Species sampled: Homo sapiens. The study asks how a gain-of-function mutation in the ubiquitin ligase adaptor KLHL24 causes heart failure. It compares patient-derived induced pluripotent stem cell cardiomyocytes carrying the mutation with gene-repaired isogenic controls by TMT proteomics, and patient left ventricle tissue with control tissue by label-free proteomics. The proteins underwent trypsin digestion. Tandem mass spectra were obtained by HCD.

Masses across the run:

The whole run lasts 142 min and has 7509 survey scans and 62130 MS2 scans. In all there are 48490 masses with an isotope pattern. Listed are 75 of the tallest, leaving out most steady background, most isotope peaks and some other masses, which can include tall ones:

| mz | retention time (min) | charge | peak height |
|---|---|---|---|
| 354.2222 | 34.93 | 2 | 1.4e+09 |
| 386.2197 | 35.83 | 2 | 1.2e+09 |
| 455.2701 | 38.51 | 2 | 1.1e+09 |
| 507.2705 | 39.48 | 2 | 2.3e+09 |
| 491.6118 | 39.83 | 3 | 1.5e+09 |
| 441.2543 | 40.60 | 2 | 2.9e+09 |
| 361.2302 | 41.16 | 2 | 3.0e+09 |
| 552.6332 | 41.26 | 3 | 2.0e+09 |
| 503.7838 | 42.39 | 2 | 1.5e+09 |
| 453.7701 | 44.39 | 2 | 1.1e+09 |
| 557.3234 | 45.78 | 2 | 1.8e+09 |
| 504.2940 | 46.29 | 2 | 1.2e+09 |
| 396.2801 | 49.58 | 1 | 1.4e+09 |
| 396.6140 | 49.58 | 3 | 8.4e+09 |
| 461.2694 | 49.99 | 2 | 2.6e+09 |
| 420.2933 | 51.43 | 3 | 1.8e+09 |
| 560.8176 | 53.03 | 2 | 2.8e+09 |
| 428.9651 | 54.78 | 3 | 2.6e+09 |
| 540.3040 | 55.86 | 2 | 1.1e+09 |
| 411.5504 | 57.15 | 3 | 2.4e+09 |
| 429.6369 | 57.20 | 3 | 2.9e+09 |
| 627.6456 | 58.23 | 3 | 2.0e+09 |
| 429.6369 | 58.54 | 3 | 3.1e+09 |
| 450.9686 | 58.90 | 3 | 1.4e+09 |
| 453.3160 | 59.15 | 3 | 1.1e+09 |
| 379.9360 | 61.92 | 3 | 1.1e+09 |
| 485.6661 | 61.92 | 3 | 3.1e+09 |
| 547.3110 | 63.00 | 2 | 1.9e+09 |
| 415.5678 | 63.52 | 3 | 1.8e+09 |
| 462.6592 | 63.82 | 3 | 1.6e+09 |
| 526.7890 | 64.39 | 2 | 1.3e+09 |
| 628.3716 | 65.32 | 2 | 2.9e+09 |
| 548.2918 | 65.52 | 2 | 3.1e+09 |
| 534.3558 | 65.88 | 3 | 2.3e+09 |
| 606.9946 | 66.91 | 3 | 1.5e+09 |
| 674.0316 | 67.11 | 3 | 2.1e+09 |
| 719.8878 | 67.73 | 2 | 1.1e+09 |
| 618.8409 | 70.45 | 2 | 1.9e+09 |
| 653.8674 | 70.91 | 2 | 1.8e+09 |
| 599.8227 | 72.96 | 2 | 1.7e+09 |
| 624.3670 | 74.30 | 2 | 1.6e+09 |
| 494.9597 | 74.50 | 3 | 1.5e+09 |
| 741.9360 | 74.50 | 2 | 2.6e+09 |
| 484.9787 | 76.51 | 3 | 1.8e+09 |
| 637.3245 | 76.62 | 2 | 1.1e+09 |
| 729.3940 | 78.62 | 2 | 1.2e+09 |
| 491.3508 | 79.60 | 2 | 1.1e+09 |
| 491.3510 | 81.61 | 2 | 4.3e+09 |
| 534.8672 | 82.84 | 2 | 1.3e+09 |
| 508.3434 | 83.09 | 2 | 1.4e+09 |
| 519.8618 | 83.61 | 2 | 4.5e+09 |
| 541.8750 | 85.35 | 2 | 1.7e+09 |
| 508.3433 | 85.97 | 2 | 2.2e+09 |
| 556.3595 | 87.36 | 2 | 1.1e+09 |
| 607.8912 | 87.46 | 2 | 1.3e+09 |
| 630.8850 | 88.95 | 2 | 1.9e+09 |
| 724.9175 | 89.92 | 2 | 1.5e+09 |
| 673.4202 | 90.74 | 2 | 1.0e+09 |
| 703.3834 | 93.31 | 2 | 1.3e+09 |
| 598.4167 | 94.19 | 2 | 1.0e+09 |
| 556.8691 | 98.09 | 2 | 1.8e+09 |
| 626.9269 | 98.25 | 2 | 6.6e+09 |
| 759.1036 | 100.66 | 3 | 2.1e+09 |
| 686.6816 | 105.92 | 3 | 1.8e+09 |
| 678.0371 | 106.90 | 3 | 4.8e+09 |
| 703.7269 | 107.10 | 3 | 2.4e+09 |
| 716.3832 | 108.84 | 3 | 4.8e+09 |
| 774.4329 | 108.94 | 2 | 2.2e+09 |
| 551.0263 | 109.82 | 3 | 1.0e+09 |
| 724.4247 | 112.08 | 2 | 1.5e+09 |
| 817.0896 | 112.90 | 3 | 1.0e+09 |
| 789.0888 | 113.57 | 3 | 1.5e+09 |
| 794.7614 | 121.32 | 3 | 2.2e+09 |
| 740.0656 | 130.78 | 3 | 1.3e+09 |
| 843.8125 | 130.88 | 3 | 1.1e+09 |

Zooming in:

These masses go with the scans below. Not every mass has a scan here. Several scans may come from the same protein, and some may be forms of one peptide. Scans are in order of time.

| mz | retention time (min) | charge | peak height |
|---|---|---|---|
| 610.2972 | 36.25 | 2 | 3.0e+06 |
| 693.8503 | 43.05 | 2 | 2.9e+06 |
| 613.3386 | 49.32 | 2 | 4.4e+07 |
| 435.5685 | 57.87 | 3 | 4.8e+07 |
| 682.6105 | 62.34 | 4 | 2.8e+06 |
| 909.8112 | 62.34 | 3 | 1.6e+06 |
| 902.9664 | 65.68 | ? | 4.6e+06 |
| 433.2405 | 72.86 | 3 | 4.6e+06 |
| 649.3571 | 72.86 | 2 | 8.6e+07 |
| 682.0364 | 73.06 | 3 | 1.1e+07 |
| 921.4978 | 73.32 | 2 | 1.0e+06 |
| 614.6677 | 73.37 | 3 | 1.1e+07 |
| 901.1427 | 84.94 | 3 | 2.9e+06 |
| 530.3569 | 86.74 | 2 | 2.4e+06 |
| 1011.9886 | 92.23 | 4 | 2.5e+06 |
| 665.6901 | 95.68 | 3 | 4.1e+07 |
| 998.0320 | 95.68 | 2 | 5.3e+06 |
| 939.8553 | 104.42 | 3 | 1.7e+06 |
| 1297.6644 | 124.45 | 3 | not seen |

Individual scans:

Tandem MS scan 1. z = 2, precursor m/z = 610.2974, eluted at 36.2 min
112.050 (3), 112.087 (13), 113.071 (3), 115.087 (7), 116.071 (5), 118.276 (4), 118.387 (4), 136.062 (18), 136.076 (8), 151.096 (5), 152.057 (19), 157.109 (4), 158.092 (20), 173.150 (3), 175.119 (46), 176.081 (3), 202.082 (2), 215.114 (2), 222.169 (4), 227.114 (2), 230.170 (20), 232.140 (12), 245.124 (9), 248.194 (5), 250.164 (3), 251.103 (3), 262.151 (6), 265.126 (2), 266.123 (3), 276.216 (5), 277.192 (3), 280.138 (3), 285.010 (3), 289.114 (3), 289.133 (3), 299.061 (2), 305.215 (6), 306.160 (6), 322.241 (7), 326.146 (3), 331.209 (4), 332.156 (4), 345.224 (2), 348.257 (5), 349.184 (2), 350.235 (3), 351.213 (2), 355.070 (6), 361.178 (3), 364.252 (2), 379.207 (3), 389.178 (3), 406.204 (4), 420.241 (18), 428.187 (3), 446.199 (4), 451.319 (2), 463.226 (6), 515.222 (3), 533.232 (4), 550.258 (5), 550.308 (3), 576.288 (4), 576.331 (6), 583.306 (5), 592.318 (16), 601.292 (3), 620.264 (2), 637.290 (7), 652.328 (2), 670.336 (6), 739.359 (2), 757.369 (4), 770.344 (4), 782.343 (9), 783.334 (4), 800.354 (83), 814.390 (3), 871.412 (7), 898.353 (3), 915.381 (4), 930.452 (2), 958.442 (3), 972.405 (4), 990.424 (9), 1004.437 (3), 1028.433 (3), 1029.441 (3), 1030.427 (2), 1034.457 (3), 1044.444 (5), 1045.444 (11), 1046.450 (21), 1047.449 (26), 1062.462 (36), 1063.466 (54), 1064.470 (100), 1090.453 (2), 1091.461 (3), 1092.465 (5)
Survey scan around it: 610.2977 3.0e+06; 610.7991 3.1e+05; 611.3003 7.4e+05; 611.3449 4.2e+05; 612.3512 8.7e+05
Fragment assignments: 112.087 is immonium R-NH3 | 136.076 is immonium Y | 157.109 is y1-H2O | 158.092 is y1-NH3 | 175.119 is y1 | 202.082 is int(SGG) | 245.124 is y2-NH3 | 262.151 is y2 | 289.114 is int(SSGG) | 305.215 is tag ion | 332.156 is y3-NH3 | 349.184 is y3 | 389.178 is y4-NH3 | 406.204 is y4 | 420.241 is b1 | 446.199 is y5-NH3 | 463.226 is y5 | 533.232 is y6-NH3 | 550.258 is y6 | 583.306 is b2 | 601.292 is prec-H2O 2+ | 620.264 is y7-NH3 | 637.290 is y7 | 652.328 is b3-H2O | 670.336 is b3 | 739.359 is b4-H2O | 757.369 is b4 | 782.343 is y8-H2O | 783.334 is y8-NH3 | 800.354 is y8 | 814.390 is b5 | 871.412 is b6 | 930.452 is a7 | 958.442 is b7
Likeliest peptide: [TMTpro]-DYSSGGSSR
Confidence in the match: almost certain
Source protein: 182 kDa tankyrase-1-binding protein (TNKS1BP1, Q9C0C2)

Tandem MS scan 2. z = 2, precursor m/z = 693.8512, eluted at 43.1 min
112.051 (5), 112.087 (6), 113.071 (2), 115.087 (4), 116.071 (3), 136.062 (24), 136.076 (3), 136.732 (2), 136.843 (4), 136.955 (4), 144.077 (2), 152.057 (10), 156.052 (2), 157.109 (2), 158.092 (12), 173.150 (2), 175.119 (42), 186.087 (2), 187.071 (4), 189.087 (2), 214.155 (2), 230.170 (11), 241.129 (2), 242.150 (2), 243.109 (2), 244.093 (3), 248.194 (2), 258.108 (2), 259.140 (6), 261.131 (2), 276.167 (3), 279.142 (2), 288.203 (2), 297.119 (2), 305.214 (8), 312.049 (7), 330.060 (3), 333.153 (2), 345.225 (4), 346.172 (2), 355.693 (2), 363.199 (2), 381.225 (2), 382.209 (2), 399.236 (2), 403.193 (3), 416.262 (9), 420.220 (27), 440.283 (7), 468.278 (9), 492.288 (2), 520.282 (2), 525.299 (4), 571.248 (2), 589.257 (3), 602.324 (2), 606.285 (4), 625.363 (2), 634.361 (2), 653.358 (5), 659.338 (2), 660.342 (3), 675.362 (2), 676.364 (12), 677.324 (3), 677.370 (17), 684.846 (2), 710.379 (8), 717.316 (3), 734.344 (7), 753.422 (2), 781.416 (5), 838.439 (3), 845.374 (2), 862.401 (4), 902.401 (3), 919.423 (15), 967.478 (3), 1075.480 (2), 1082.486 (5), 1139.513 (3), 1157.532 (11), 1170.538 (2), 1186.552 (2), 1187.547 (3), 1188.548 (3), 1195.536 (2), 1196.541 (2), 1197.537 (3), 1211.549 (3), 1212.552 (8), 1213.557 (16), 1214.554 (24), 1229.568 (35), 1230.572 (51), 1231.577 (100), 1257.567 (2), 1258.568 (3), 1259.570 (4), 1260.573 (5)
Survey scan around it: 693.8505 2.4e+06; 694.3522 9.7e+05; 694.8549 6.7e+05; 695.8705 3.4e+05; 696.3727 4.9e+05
Fragment assignments: 112.087 is immonium R-NH3 | 136.076 is immonium Y | 157.109 is y1-H2O | 158.092 is y1-NH3 | 175.119 is y1 | 186.087 is int(GAG) | 243.109 is int(GQG) | 244.093 is int(GEG) | 258.108 is int(AGE) | 259.140 is y2-NH3 | 276.167 is y2 | 305.214 is tag ion | 346.172 is y3-NH3 | 363.199 is y3 | 403.193 is y4-NH3 | 420.220 is y4 | 440.283 is a1 | 468.278 is b1 | 525.299 is b2 | 589.257 is y6-NH3 | 606.285 is y6 | 625.363 is a3 | 653.358 is b3 | 677.324 is y7 | 684.846 is prec-H2O 2+ | 710.379 is b4 | 717.316 is y8-NH3 | 734.344 is y8 | 753.422 is a5 | 781.416 is b5 | 838.439 is b6 | 845.374 is y9-NH3 | 862.401 is y9 | 902.401 is y10-NH3 | 919.423 is y10 | 967.478 is b7
Likeliest peptide: [TMTpro]-YGQGAGEGSTR
Confidence in the match: almost certain
Source protein: 182 kDa tankyrase-1-binding protein (TNKS1BP1, Q9C0C2)

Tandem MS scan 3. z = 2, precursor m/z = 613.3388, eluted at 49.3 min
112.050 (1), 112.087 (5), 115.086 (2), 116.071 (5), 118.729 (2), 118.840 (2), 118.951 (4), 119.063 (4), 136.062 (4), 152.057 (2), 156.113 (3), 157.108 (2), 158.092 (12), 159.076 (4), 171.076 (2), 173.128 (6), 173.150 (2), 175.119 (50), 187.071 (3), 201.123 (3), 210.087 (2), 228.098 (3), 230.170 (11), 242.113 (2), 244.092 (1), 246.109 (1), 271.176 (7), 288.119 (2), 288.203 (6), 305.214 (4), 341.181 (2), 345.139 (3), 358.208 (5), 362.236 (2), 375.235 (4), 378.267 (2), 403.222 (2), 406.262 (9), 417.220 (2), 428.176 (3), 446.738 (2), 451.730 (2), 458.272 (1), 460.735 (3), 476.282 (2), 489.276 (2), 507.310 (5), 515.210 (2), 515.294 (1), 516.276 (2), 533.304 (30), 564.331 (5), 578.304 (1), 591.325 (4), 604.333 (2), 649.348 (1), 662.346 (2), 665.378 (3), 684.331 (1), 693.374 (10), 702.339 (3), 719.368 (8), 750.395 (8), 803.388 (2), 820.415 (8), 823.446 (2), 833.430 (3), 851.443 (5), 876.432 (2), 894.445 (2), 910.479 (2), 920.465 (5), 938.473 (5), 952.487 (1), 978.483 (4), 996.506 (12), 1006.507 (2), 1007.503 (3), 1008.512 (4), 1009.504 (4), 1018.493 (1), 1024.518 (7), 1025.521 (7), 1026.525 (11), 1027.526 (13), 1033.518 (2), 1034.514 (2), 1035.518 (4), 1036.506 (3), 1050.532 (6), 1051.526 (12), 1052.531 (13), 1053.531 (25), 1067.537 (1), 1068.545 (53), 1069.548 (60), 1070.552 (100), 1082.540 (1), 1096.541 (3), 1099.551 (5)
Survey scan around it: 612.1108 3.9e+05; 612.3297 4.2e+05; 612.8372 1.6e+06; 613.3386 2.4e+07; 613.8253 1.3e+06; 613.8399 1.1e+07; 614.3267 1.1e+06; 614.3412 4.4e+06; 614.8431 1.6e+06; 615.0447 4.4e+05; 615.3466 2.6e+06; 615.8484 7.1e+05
Fragment assignments: 112.087 is immonium R-NH3 | 157.108 is y1-H2O | 158.092 is y1-NH3 | 175.119 is y1 | 228.098 is int(GTS-H2O) | 244.092 is int(GEG) | 246.109 is int(GTS) | 271.176 is y2-NH3 | 288.119 is int(TGE) | 288.203 is y2 | 305.214 is tag ion | 345.139 is int(TGEG) | 358.208 is y3-NH3 | 375.235 is y3 | 378.267 is a1 | 406.262 is b1 | 458.272 is y4-H2O | 476.282 is y4 | 507.310 is b2 | 515.294 is y5-H2O | 516.276 is y5-NH3 | 533.304 is y5 | 564.331 is b3 | 604.333 is prec-H2O 2+ | 662.346 is y6 | 665.378 is a4 | 693.374 is b4 | 702.339 is y7-NH3 | 719.368 is y7 | 750.395 is b5 | 803.388 is y8-NH3 | 820.415 is y8 | 823.446 is a6 | 833.430 is b6-H2O | 851.443 is b6 | 910.479 is a7 | 920.465 is b7-H2O | 938.473 is b7
Likeliest peptide: [TMTpro]-TTGEGTSLR
Confidence in the match: almost certain
Source protein: DNA replication licensing factor MCM6 (MCM6, Q14566)

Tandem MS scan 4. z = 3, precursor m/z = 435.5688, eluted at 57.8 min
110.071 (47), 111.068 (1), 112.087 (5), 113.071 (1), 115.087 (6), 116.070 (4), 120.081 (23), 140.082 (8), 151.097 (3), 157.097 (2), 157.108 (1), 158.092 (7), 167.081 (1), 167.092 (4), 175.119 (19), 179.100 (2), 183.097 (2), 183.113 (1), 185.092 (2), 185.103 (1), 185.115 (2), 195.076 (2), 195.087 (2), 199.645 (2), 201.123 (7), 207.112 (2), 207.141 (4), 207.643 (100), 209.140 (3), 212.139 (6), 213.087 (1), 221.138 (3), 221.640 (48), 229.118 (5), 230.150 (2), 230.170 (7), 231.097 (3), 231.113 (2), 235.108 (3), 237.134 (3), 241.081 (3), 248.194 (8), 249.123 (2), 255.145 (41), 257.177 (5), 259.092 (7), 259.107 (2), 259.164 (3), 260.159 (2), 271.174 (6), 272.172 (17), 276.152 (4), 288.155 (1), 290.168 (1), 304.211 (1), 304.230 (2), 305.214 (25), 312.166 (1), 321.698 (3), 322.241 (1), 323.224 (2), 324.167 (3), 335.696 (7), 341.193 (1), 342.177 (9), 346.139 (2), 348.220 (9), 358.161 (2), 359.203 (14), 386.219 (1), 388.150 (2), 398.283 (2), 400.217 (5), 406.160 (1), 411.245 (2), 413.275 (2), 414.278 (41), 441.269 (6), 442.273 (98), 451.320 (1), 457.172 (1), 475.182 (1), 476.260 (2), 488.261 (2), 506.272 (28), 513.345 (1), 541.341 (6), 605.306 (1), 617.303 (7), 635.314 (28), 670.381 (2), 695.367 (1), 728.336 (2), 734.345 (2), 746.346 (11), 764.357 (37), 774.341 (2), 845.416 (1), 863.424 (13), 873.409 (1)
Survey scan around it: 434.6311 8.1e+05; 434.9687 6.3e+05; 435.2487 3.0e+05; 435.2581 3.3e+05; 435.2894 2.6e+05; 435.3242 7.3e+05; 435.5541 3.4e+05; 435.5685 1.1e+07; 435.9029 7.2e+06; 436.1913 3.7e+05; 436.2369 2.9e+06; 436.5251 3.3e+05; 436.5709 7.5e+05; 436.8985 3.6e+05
Fragment assignments: 110.071 is immonium H | 112.087 is immonium R-NH3 | 120.081 is immonium F | 157.097 is int(SP-CO) | 157.108 is y1-H2O | 158.092 is y1-NH3 | 167.081 is int(SP-H2O) | 175.119 is y1 | 185.092 is int(SP) | 201.123 is int(VE-CO) | 207.112 is int(FS-CO) | 221.640 is b1 2+ | 229.118 is int(VE) | 231.097 is int(EE-CO) | 235.108 is int(FS) | 241.081 is int(EE-H2O) | 255.145 is y2-NH3 | 259.092 is int(EE) | 271.174 is b2 2+ | 272.172 is y2 | 305.214 is tag ion | 335.696 is b3 2+ | 341.193 is y3-H2O | 342.177 is y3-NH3 | 358.161 is int(VEE) | 359.203 is y3 | 388.150 is int(EEF-H2O) | 400.217 is b4 2+ | 406.160 is int(EEF) | 414.278 is a1 | 442.273 is b1 | 488.261 is y4-H2O | 506.272 is y4 | 513.345 is a2 | 541.341 is b2 | 617.303 is y5-H2O | 635.314 is y5 | 670.381 is b3 | 746.346 is y6-H2O | 764.357 is y6 | 845.416 is y7-H2O | 863.424 is y7
Likeliest peptide: [TMTpro]-HVEEFSPR
Confidence in the match: almost certain
Source protein: DNA replication licensing factor MCM6 (MCM6, Q14566)

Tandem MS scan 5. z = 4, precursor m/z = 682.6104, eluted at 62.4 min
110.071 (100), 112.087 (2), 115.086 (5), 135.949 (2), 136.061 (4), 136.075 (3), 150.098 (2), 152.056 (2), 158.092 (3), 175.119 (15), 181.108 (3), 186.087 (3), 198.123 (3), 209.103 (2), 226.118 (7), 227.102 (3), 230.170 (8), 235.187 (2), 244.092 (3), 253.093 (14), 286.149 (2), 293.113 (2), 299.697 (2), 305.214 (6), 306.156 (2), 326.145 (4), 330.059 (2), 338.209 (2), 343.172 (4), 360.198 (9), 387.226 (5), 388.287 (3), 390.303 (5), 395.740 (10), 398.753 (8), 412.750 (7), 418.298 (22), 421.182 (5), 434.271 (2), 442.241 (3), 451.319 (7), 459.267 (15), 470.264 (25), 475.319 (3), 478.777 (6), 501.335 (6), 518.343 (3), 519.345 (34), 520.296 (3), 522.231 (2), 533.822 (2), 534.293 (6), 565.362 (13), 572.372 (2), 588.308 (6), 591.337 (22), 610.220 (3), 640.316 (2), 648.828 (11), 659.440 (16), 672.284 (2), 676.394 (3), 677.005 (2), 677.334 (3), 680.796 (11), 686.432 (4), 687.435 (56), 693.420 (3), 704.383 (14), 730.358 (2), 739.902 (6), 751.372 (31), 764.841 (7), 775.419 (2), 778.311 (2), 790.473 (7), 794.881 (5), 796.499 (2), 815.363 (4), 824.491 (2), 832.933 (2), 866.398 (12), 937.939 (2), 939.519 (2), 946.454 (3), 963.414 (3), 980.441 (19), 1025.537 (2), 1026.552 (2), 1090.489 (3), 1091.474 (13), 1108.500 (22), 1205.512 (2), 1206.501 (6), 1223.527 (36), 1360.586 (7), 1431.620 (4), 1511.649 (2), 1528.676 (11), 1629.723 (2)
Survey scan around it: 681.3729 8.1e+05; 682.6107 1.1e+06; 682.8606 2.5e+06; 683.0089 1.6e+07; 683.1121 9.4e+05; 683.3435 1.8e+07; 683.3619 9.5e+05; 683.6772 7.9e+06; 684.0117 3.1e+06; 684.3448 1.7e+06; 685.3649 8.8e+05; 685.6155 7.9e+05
Fragment assignments: 305.214 is tag ion | 387.226 is y4-NH3 2+ | 395.740 is y4 2+ | 451.319 is y1 | 533.822 is b4 2+ | 565.362 is y2 | 591.337 is b5 2+ | 676.394 is y3-NH3 | 693.420 is y3 | 704.383 is b7 2+ | 739.902 is b8 2+ | 775.419 is b9 2+ | 790.473 is y4 | 832.933 is b10 2+
Likeliest peptide: [TMTpro]-K[TMTpro]AEEDPEAADSGEPQNK[TMTpro]
Confidence in the match: highly likely
Source protein: Telomeric repeat-binding factor 2-interacting protein 1 (TERF2IP, Q9NYB0)
Another precursor seems to contribute: [TMTpro]-ITPAHDQNDYEVGQR (3+), giving 175.119 is y1 | 360.198 is y3 | 459.267 is y4 | 519.345 is b2 | 588.308 is y5 | 687.435 is b4 | 751.372 is y6 | 824.491 is b5 | 866.398 is y7 | 939.519 is b6 | 980.441 is y8 | 1108.500 is y9 | 1223.527 is y10 | 1360.586 is y11 | 1431.620 is y12 | 1528.676 is y13 | 1629.723 is y14

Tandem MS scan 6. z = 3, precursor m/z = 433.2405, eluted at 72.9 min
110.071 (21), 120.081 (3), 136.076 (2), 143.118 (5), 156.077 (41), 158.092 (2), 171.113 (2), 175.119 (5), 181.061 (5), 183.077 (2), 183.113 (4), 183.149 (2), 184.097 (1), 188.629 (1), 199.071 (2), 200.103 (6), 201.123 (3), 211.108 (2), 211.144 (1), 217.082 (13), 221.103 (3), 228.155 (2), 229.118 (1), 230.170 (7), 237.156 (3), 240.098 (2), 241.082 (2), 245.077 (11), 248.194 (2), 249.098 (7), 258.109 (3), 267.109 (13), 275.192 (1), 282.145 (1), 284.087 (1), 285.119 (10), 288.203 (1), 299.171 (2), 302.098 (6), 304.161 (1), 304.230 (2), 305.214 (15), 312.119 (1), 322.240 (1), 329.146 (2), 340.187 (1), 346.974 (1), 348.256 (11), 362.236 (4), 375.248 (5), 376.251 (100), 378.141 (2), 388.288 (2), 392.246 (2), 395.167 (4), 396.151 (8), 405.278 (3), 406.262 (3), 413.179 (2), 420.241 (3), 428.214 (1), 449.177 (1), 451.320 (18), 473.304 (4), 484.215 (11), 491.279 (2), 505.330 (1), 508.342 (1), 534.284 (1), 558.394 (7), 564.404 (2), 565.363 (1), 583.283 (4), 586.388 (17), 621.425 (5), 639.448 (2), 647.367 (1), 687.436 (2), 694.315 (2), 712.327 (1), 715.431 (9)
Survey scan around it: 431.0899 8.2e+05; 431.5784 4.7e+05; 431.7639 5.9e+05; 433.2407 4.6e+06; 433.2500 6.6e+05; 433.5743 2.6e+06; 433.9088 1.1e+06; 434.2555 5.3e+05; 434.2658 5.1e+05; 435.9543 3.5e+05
Fragment assignments: 110.071 is immonium H | 143.118 is int(VA-CO) | 156.077 is y1 | 171.113 is int(VA) | 183.149 is int(PL-CO) | 200.103 is int(AQ) | 201.123 is int(EV-CO) | 211.108 is int(EV-H2O) | 211.144 is int(PL) | 229.118 is int(EV) | 240.098 is int(QE-H2O) | 258.109 is int(QE) | 267.109 is y2-H2O | 285.119 is y2 | 299.171 is int(VAQ) | 305.214 is tag ion | 329.146 is int(AQE) | 340.187 is int(PLE) | 348.256 is a1 | 376.251 is b1 | 395.167 is y3-H2O | 396.151 is y3-NH3 | 413.179 is y3 | 428.214 is int(EVAQ) | 473.304 is b2 | 484.215 is y4 | 558.394 is a3 | 583.283 is y5 | 586.388 is b3 | 687.436 is a4 | 694.315 is y6-H2O | 712.327 is y6 | 715.431 is b4
Likeliest peptide: [TMTpro]-APLEVAQEH
Confidence in the match: almost certain
Source protein: Pyridoxal phosphate homeostasis protein (PLPBP, O94903)

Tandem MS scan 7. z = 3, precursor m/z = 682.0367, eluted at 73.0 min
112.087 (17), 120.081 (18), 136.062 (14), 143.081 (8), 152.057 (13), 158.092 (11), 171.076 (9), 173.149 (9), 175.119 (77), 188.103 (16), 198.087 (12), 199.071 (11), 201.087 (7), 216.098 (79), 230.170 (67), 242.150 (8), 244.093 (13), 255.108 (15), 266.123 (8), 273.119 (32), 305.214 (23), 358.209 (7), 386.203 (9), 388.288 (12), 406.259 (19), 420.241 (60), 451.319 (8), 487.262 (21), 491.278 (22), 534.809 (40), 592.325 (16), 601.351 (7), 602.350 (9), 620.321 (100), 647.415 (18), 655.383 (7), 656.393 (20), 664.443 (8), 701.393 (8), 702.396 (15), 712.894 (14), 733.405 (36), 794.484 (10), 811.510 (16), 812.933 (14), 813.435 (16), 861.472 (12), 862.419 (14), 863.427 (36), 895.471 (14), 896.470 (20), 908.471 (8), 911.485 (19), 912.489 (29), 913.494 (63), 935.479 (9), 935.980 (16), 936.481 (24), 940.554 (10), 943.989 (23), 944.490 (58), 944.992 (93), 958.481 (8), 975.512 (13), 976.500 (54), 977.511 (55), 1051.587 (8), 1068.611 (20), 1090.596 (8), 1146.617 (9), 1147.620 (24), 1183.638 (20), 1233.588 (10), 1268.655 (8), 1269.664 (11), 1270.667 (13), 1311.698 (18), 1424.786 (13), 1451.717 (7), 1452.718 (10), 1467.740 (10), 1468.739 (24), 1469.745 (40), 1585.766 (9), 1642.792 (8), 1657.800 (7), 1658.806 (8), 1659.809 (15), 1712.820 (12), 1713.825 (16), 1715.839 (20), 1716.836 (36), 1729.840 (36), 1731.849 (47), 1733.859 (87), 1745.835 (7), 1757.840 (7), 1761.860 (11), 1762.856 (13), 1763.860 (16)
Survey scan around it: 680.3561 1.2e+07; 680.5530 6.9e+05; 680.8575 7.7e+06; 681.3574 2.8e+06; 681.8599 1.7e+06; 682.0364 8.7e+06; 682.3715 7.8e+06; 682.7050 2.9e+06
Fragment assignments: 112.087 is immonium R-NH3 | 120.081 is immonium F | 158.092 is y1-NH3 | 175.119 is y1 | 305.214 is tag ion | 406.259 is y4 2+ | 420.241 is b1 | 491.278 is b2 | 534.809 is y6 2+ | 592.325 is y7 2+ | 620.321 is b3 | 647.415 is y3-NH3 | 664.443 is y3 | 712.894 is y9 2+ | 733.405 is b4 | 794.484 is y4-NH3 | 811.510 is y4 | 812.933 is y11 2+ | 813.435 is y11 2+ iso1 | 940.554 is y5 | 958.481 is b6-H2O | 1051.587 is y6-NH3 | 1068.611 is y6 | 1183.638 is y7 | 1233.588 is b8 | 1311.698 is y8 | 1424.786 is y9
Likeliest peptide: [TMTpro]-DAELQDQEFGK[TMTpro]R
Confidence in the match: almost certain
Source protein: 182 kDa tankyrase-1-binding protein (TNKS1BP1, Q9C0C2)

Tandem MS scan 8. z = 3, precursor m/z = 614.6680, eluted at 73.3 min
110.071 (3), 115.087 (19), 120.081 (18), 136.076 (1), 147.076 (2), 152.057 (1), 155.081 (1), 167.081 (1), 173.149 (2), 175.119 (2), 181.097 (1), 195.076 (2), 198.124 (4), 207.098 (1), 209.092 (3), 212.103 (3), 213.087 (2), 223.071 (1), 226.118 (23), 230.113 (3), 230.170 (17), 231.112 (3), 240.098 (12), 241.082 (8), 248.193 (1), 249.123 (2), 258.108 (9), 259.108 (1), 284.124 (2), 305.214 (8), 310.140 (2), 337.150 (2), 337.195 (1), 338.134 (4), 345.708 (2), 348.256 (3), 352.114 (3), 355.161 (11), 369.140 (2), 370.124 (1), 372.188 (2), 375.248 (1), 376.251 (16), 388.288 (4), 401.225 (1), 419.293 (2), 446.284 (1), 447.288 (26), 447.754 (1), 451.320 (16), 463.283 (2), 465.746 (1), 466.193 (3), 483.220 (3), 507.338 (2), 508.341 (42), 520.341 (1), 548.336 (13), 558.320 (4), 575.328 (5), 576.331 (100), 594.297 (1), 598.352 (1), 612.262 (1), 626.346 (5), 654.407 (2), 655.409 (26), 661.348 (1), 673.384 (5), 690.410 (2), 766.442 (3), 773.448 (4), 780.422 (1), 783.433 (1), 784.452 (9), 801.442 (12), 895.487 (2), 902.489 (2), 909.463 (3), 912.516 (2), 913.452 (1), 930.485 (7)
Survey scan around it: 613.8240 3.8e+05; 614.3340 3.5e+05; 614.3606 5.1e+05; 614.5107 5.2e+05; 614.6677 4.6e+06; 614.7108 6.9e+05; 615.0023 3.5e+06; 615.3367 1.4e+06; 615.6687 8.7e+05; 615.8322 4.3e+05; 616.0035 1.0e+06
Fragment assignments: 120.081 is immonium F | 198.124 is int(PQ-CO) | 226.118 is int(PQ) | 230.113 is int(QE-CO) | 240.098 is int(QE-H2O) | 258.108 is int(QE) | 305.214 is tag ion | 337.150 is int(EPQ-H2O) | 348.256 is a1 | 355.161 is int(EPQ) | 376.251 is b1 | 419.293 is a2 | 447.288 is b2 | 447.754 is y5-H2O 2+ | 451.320 is y1 | 483.220 is int(PQEQ) | 508.341 is y2 | 548.336 is a3 | 558.320 is b3-H2O | 576.331 is b3 | 612.262 is int(PQEQE) | 655.409 is y3 | 673.384 is b4 | 766.442 is y4-H2O | 773.448 is a5 | 783.433 is b5-H2O | 784.452 is y4 | 801.442 is b5 | 895.487 is y5-NH3 | 902.489 is a6 | 912.516 is y5 | 913.452 is b6-NH3 | 930.485 is b6
Likeliest peptide: [TMTpro]-AAEPQEQEFGK[TMTpro]
Confidence in the match: almost certain
Source protein: 182 kDa tankyrase-1-binding protein (TNKS1BP1, Q9C0C2)

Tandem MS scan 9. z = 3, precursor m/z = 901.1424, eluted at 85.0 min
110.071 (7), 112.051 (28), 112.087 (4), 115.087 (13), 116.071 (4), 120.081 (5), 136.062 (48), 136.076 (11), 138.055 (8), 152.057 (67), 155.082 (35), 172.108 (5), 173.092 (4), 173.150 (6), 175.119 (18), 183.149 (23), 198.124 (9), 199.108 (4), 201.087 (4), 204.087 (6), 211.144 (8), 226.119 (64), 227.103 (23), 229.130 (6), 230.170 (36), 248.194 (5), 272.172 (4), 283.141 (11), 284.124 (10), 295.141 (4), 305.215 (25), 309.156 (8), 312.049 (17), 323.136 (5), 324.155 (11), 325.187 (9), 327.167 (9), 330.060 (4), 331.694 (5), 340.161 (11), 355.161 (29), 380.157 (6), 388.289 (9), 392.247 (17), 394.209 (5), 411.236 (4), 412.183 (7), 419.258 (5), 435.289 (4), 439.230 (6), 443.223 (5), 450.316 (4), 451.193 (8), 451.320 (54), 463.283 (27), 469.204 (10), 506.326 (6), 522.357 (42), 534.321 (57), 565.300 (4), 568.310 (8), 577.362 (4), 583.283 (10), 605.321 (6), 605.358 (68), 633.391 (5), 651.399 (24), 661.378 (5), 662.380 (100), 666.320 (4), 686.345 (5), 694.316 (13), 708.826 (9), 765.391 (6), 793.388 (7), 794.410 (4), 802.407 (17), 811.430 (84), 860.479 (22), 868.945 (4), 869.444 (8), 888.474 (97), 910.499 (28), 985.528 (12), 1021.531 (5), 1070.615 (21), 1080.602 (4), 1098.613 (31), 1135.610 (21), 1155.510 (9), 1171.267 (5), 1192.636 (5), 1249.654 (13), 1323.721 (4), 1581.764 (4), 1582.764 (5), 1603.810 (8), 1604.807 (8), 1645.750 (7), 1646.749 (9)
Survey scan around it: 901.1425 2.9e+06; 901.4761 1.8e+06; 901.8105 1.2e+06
Fragment assignments: 155.082 is int(GP) | 173.092 is int(AE-CO) | 183.149 is int(PL-CO) | 198.124 is int(PQ-CO) | 199.108 is int(PE-CO) | 201.087 is int(AE) | 211.144 is int(PL) | 226.119 is int(PQ) | 227.103 is int(PE) | 283.141 is int(GPQ) | 284.124 is int(GPE) | 305.215 is tag ion | 324.155 is int(PEP) | 325.187 is int(PQV) | 340.161 is int(GGPQ) | 355.161 is int(AGPE) | 392.247 is b1 | 412.183 is int(PGAEG) | 435.289 is a2 | 451.320 is y1 | 463.283 is b2 | 469.204 is int(PGAEGG) | 506.326 is a3 | 522.357 is y2 | 534.321 is b3 | 565.300 is int(PLPGAE) | 568.310 is y7 2+ | 577.362 is a4 | 605.358 is b4 | 633.391 is y3-H2O | 651.399 is y3 | 662.380 is b5 | 794.410 is y4-NH3 | 802.407 is y13 2+ | 811.430 is y4 | 860.479 is a7 | 888.474 is b7 | 910.499 is y5 | 985.528 is b8 | 1021.531 is y6-NH3 | 1070.615 is a9 | 1080.602 is b9-H2O | 1098.613 is b9 | 1135.610 is y7 | 1192.636 is y8 | 1249.654 is y9 | 1323.721 is b12 | 1603.810 is y13 | 1604.807 is y13 iso1
Likeliest peptide: [TMTpro]-SAAAGPEPLPGAEGGPQVC[Carbamidomethyl]EAK[TMTpro]
Confidence in the match: almost certain
Source protein: Iroquois-class homeodomain protein IRX-4 (IRX4, P78413)

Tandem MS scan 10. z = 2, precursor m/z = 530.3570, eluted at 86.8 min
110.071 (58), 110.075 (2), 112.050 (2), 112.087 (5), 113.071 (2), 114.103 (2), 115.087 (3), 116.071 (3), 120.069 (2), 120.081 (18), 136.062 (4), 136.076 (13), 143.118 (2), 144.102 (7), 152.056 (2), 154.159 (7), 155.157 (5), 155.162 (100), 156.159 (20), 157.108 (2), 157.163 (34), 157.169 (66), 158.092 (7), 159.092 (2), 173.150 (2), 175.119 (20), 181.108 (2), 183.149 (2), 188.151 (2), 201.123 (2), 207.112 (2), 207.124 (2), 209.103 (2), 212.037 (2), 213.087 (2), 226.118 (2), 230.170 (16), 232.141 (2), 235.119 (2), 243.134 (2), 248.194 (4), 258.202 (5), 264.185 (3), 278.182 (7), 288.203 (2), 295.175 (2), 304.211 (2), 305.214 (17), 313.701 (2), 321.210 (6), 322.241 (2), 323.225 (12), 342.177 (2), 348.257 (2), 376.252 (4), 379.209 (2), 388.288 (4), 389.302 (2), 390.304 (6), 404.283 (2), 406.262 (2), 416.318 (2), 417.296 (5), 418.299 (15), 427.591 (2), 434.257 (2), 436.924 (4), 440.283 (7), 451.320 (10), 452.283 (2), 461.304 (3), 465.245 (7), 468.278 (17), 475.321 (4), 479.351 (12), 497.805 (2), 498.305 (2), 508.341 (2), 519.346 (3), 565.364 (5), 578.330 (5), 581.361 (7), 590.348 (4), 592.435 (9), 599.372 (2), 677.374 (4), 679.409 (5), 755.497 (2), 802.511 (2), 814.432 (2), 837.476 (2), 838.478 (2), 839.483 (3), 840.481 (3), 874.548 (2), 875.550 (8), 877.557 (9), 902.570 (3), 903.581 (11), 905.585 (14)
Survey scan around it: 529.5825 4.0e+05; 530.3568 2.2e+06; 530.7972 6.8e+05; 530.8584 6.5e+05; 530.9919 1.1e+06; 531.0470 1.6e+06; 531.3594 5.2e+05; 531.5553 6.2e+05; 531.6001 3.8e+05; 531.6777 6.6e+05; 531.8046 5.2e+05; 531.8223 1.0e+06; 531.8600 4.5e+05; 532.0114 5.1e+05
Fragment assignments: nothing assigned
Likeliest peptide: not identified

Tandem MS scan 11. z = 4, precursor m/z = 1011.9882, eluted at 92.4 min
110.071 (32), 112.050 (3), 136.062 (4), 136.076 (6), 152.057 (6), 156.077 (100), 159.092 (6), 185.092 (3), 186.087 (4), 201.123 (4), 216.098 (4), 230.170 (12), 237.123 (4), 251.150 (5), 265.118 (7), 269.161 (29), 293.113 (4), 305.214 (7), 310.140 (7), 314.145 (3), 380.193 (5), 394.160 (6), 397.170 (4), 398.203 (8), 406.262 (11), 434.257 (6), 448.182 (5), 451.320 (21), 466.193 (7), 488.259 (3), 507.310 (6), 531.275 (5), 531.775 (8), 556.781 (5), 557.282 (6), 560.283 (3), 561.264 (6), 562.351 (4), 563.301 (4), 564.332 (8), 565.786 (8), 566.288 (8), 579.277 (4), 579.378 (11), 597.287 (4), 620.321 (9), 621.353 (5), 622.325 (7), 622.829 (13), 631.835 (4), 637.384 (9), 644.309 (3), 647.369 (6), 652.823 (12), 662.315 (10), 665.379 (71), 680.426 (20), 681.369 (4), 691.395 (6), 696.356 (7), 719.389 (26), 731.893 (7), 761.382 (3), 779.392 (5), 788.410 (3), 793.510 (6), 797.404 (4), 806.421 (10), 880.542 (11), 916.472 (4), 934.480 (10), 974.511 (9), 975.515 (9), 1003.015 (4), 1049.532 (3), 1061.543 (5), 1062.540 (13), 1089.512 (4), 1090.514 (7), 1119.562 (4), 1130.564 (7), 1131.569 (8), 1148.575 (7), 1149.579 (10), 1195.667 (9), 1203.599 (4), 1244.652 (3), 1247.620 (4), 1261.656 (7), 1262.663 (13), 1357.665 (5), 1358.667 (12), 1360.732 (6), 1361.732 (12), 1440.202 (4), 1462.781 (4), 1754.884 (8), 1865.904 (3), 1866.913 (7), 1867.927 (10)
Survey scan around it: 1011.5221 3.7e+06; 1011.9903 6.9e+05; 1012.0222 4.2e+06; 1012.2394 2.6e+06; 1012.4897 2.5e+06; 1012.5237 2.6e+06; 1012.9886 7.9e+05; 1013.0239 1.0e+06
Fragment assignments: 159.092 is immonium W | 186.087 is int(GAG) | 216.098 is int(AGS) | 305.214 is tag ion | 314.145 is int(QQG) | 406.262 is a1 | 434.257 is b1 | 451.320 is y1 | 562.351 is y2-NH3 | 563.301 is b2 | 579.378 is y2 | 620.321 is b3 | 680.426 is y3 | 691.395 is a4 | 719.389 is b4 | 788.410 is b5-H2O | 793.510 is y4 | 806.421 is b5 | 880.542 is y5 | 916.472 is b6-H2O | 934.480 is b6 | 1062.540 is b7 | 1119.562 is b8 | 1195.667 is y8 | 1247.620 is b9 | 1357.665 is b11-H2O
Likeliest peptide: [TMTpro]-EEGVSQQGQGAGSAPSGSGSSWVQGDDPSMSLTQK[TMTpro]
Confidence in the match: highly likely
Source protein: 182 kDa tankyrase-1-binding protein (TNKS1BP1, Q9C0C2)

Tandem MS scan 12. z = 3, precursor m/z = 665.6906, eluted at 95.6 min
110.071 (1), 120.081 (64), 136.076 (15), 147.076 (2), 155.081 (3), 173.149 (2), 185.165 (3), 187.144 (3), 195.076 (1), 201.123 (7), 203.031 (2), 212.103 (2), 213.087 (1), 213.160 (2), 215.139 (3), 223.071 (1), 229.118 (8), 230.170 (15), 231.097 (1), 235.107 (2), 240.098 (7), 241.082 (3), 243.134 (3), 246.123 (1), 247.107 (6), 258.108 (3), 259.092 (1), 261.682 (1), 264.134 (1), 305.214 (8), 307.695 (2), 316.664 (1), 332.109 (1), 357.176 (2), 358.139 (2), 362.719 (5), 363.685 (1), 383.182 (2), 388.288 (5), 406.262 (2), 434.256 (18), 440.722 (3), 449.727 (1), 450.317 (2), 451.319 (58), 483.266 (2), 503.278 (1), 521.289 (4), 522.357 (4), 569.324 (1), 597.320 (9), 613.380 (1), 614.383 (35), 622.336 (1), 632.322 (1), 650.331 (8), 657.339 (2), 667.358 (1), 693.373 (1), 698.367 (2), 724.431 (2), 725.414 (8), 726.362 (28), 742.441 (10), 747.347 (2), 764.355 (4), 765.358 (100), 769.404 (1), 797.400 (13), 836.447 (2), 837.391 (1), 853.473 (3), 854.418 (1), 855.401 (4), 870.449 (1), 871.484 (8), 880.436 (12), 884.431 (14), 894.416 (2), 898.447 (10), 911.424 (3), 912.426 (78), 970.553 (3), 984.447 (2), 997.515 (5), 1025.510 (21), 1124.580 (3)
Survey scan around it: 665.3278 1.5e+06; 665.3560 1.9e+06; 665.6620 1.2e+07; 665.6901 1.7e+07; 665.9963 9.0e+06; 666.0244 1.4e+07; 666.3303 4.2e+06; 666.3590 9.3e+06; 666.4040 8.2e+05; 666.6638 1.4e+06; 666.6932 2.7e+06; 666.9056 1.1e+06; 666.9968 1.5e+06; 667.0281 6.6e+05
Fragment assignments: 120.081 is immonium F | 136.076 is immonium Y | 185.165 is int(IV-CO) | 201.123 is int(VE-CO) | 213.160 is int(IV) | 229.118 is int(VE) | 240.098 is int(EQ-H2O) | 258.108 is int(EQ) | 305.214 is tag ion | 307.695 is y2 2+ | 332.109 is int(SED) | 357.176 is int(VEQ) | 406.262 is a1 | 434.256 is b1 | 451.319 is y1 | 503.278 is b2-H2O | 521.289 is b2 | 614.383 is y2 | 622.336 is a3 | 632.322 is b3-H2O | 650.331 is b3 | 724.431 is y3-H2O | 725.414 is y3-NH3 | 742.441 is y3 | 747.347 is b4-H2O | 765.358 is b4 | 853.473 is y4-H2O | 871.484 is y4 | 884.431 is a5 | 894.416 is b5-H2O | 912.426 is b5 | 970.553 is y5 | 997.515 is a6 | 1025.510 is b6 | 1124.580 is b7
Likeliest peptide: [TMTpro]-ESEDFIVEQYK[TMTpro]
Confidence in the match: almost certain
Source protein: DNA replication licensing factor MCM6 (MCM6, Q14566)

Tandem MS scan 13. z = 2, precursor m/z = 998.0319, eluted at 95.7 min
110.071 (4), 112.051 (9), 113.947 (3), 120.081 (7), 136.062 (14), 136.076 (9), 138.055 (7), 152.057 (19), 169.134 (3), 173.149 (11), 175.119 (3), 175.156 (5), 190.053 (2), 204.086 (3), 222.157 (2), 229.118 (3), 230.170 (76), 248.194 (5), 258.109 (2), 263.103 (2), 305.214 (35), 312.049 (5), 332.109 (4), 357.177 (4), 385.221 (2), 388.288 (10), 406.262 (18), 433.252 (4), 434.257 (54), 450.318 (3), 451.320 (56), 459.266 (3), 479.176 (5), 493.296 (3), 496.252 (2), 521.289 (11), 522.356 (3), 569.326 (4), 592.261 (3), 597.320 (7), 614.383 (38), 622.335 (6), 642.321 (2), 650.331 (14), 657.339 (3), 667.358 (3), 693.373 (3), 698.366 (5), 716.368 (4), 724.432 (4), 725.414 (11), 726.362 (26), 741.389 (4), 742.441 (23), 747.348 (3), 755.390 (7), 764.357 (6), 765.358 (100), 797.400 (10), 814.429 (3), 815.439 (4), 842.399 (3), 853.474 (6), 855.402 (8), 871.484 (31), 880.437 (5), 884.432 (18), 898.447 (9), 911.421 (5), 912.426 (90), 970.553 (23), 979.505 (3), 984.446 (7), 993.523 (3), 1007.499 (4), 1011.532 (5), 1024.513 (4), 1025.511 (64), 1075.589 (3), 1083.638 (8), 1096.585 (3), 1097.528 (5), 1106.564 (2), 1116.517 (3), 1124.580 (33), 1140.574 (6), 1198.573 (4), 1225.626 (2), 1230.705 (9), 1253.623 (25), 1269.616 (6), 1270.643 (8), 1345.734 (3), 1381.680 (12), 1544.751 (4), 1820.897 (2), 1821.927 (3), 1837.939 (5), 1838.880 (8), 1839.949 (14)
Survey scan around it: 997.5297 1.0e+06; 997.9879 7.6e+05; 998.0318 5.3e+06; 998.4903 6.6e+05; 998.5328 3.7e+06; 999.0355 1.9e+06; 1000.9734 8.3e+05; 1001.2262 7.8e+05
Same neutral mass as scan 12, at another charge and at about the same time. The peaks in common include scan 12's b5, b6, b7, y1, y2, y3, y4 and y5.
Fragment assignments: 120.081 is immonium F | 136.076 is immonium Y | 229.118 is int(VE) | 258.109 is int(EQ) | 263.103 is int(DF) | 305.214 is tag ion | 332.109 is int(SED) | 357.177 is int(VEQ) | 406.262 is a1 | 434.257 is b1 | 451.320 is y1 | 479.176 is int(SEDF) | 493.296 is a2 | 521.289 is b2 | 614.383 is y2 | 622.335 is a3 | 650.331 is b3 | 724.432 is y3-H2O | 725.414 is y3-NH3 | 742.441 is y3 | 747.348 is b4-H2O | 765.358 is b4 | 853.474 is y4-H2O | 871.484 is y4 | 884.432 is a5 | 912.426 is b5 | 970.553 is y5 | 1007.499 is b6-H2O | 1025.511 is b6 | 1083.638 is y6 | 1096.585 is a7 | 1106.564 is b7-H2O | 1124.580 is b7 | 1225.626 is a8 | 1230.705 is y7 | 1253.623 is b8 | 1345.734 is y8 | 1381.680 is b9 | 1544.751 is b10
Likeliest peptide: [TMTpro]-ESEDFIVEQYK[TMTpro]
Confidence in the match: almost certain
Source protein: DNA replication licensing factor MCM6 (MCM6, Q14566)

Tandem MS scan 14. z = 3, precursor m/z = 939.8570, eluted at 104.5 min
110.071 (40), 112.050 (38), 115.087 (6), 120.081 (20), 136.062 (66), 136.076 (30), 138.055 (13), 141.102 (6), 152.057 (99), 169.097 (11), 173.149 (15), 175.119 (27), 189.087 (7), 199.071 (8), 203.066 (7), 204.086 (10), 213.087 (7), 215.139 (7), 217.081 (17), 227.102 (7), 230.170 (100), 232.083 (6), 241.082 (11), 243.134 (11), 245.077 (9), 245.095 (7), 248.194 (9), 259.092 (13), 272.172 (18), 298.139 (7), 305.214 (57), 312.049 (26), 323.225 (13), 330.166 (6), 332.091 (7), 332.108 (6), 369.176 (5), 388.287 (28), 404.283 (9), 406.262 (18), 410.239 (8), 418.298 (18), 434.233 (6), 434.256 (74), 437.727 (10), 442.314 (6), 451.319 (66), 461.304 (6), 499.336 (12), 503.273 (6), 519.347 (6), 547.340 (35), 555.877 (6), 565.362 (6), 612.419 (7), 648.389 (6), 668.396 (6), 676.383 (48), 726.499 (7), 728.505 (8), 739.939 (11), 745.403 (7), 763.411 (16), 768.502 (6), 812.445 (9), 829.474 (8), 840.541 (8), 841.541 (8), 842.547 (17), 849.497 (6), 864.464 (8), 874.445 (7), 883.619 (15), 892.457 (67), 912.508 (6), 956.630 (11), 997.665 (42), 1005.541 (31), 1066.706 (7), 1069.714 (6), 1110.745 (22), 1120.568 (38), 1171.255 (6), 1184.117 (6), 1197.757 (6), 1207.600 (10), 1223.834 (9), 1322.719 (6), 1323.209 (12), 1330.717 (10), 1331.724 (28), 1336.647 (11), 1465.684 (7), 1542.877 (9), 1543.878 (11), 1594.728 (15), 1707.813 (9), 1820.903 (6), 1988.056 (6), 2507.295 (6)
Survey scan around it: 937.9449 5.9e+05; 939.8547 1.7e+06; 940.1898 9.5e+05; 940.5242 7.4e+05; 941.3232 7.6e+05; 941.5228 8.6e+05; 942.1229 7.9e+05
Fragment assignments: 305.214 is tag ion | 330.166 is int(IES) | 332.108 is int(DSE) | 406.262 is a1 | 434.256 is b1 | 442.314 is y2 2+ | 451.319 is y1 | 499.336 is y3 2+ | 519.347 is a2 | 547.340 is b2 | 555.877 is y4 2+ | 612.419 is y5 2+ | 648.389 is a3 | 676.383 is b3 | 745.403 is b4-H2O | 763.411 is b4 | 849.497 is y9 2+ | 864.464 is a5 | 874.445 is b5-H2O | 883.619 is y2 | 892.457 is b5 | 997.665 is y3 | 1005.541 is b6 | 1110.745 is y4 | 1120.568 is b7 | 1184.117 is b15 2+ | 1207.600 is b8 | 1223.834 is y5 | 1336.647 is b9 | 1465.684 is b10 | 1594.728 is b11 | 1707.813 is b12 | 1820.903 is b13
Likeliest peptide: [TMTpro]-EIESEIDSEEELINK[TMTpro]K[TMTpro]
Confidence in the match: almost certain
Source protein: DNA replication licensing factor MCM6 (MCM6, Q14566)

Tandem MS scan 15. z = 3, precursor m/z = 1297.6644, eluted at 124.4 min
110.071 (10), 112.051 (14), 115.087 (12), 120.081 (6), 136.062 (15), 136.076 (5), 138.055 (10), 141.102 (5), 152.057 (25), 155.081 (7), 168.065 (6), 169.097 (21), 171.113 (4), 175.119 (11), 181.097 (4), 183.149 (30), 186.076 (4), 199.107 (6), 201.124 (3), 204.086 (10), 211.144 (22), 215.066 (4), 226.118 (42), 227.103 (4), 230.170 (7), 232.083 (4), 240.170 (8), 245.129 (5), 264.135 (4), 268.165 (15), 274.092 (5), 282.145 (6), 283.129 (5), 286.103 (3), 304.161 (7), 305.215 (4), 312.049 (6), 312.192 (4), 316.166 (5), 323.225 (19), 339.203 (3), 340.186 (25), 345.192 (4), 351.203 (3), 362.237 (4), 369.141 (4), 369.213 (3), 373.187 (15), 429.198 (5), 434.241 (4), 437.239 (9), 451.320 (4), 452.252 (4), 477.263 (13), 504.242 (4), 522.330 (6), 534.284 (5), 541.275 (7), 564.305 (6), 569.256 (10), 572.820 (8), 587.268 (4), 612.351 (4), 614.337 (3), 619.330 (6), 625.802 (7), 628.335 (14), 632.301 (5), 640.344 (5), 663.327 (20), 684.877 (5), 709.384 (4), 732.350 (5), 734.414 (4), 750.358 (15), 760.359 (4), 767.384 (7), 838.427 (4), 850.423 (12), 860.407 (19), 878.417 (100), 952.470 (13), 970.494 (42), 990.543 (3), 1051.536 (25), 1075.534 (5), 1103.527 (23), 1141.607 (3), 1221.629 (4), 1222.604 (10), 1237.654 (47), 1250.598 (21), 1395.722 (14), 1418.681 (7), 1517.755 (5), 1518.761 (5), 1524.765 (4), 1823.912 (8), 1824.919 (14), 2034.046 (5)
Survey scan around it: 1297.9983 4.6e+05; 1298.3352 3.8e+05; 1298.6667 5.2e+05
Fragment assignments: 120.081 is immonium F | 175.119 is y1 | 268.165 is int(PAV) | 304.161 is y2 | 305.215 is tag ion | 312.192 is int(LPT) | 316.166 is int(FPA) | 339.203 is int(PLQ) | 340.186 is int(PLE) | 362.237 is b1 | 369.213 is int(TPGL) | 373.187 is int(PQF) | 429.198 is int(PTTE) | 437.239 is int(PLEP) | 477.263 is b2 | 504.242 is y4 | 534.284 is b3 | 541.275 is int(PQFPA) | 587.268 is int(PTTEGT) | 619.330 is y11 2+ | 632.301 is y5 | 640.344 is int(PQFPAV) | 663.327 is b4 | 732.350 is b5-H2O | 750.358 is b5 | 760.359 is y6 | 850.423 is a6 | 860.407 is b6-H2O | 878.417 is b6 | 970.494 is y8 | 1075.534 is a8 | 1103.527 is b8 | 1222.604 is a9 | 1237.654 is y11 | 1250.598 is b9 | 1395.722 is y13 | 1418.681 is b11 | 1517.755 is b12 | 1518.761 is b12 iso1 | 1524.765 is y14 | 1823.912 is y17 | 1824.919 is y17 iso1 | 2034.046 is y19
Likeliest peptide: [TMTpro]-GDGESQPQFPAVPLEPLPTTEGTPGLPLQQAEER at M+1
Confidence in the match: almost certain
Source protein: 182 kDa tankyrase-1-binding protein (TNKS1BP1, Q9C0C2)

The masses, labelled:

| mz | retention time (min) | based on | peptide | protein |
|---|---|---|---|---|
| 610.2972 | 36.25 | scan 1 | [TMTpro]-DYSSGGSSR | TNKS1BP1 |
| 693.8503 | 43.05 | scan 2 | [TMTpro]-YGQGAGEGSTR | TNKS1BP1 |
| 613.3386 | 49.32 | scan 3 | [TMTpro]-TTGEGTSLR | MCM6 |
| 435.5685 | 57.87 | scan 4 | [TMTpro]-HVEEFSPR | MCM6 |
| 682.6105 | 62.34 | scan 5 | [TMTpro]-K[TMTpro]AEEDPEAADSGEPQNK[TMTpro] | TERF2IP |
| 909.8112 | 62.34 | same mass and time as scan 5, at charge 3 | [TMTpro]-K[TMTpro]AEEDPEAADSGEPQNK[TMTpro] | TERF2IP |
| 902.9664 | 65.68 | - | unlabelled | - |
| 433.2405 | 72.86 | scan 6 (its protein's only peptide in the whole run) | [TMTpro]-APLEVAQEH | PLPBP (rests on one peptide) |
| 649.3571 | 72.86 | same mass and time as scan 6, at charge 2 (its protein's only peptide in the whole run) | [TMTpro]-APLEVAQEH | PLPBP (rests on one peptide) |
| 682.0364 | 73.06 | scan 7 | [TMTpro]-DAELQDQEFGK[TMTpro]R | TNKS1BP1 |
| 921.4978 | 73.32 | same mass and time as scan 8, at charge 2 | [TMTpro]-AAEPQEQEFGK[TMTpro] | TNKS1BP1 |
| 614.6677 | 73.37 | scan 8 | [TMTpro]-AAEPQEQEFGK[TMTpro] | TNKS1BP1 |
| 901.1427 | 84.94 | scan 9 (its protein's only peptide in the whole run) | [TMTpro]-SAAAGPEPLPGAEGGPQVC[Carbamidomethyl]EAK[TMTpro] | IRX4 (rests on one peptide) |
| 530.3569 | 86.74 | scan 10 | unlabelled | - |
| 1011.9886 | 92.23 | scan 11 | [TMTpro]-EEGVSQQGQGAGSAPSGSGSSWVQGDDPSMSLTQK[TMTpro] | TNKS1BP1 |
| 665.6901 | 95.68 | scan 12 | [TMTpro]-ESEDFIVEQYK[TMTpro] | MCM6 |
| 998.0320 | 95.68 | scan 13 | [TMTpro]-ESEDFIVEQYK[TMTpro] | MCM6 |
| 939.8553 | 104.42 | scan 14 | [TMTpro]-EIESEIDSEEELINK[TMTpro]K[TMTpro] | MCM6 |
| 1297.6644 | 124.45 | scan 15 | [TMTpro]-GDGESQPQFPAVPLEPLPTTEGTPGLPLQQAEER at M+1 | TNKS1BP1 |

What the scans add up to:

- Scans 1, 2, 7, 8, 11 and 15: 6 peptides of 182 kDa tankyrase-1-binding protein (TNKS1BP1, Q9C0C2). These scans cover residues 521-589, 778-788, 859-870, 944-954 and 960-968 of its 1729 residues.
- Scans 3, 4, 12, 13 and 14: 4 peptides of DNA replication licensing factor MCM6 (MCM6, Q14566). These scans cover residues 379-387, 408-415, 589-599 and 755-770 of its 821 residues.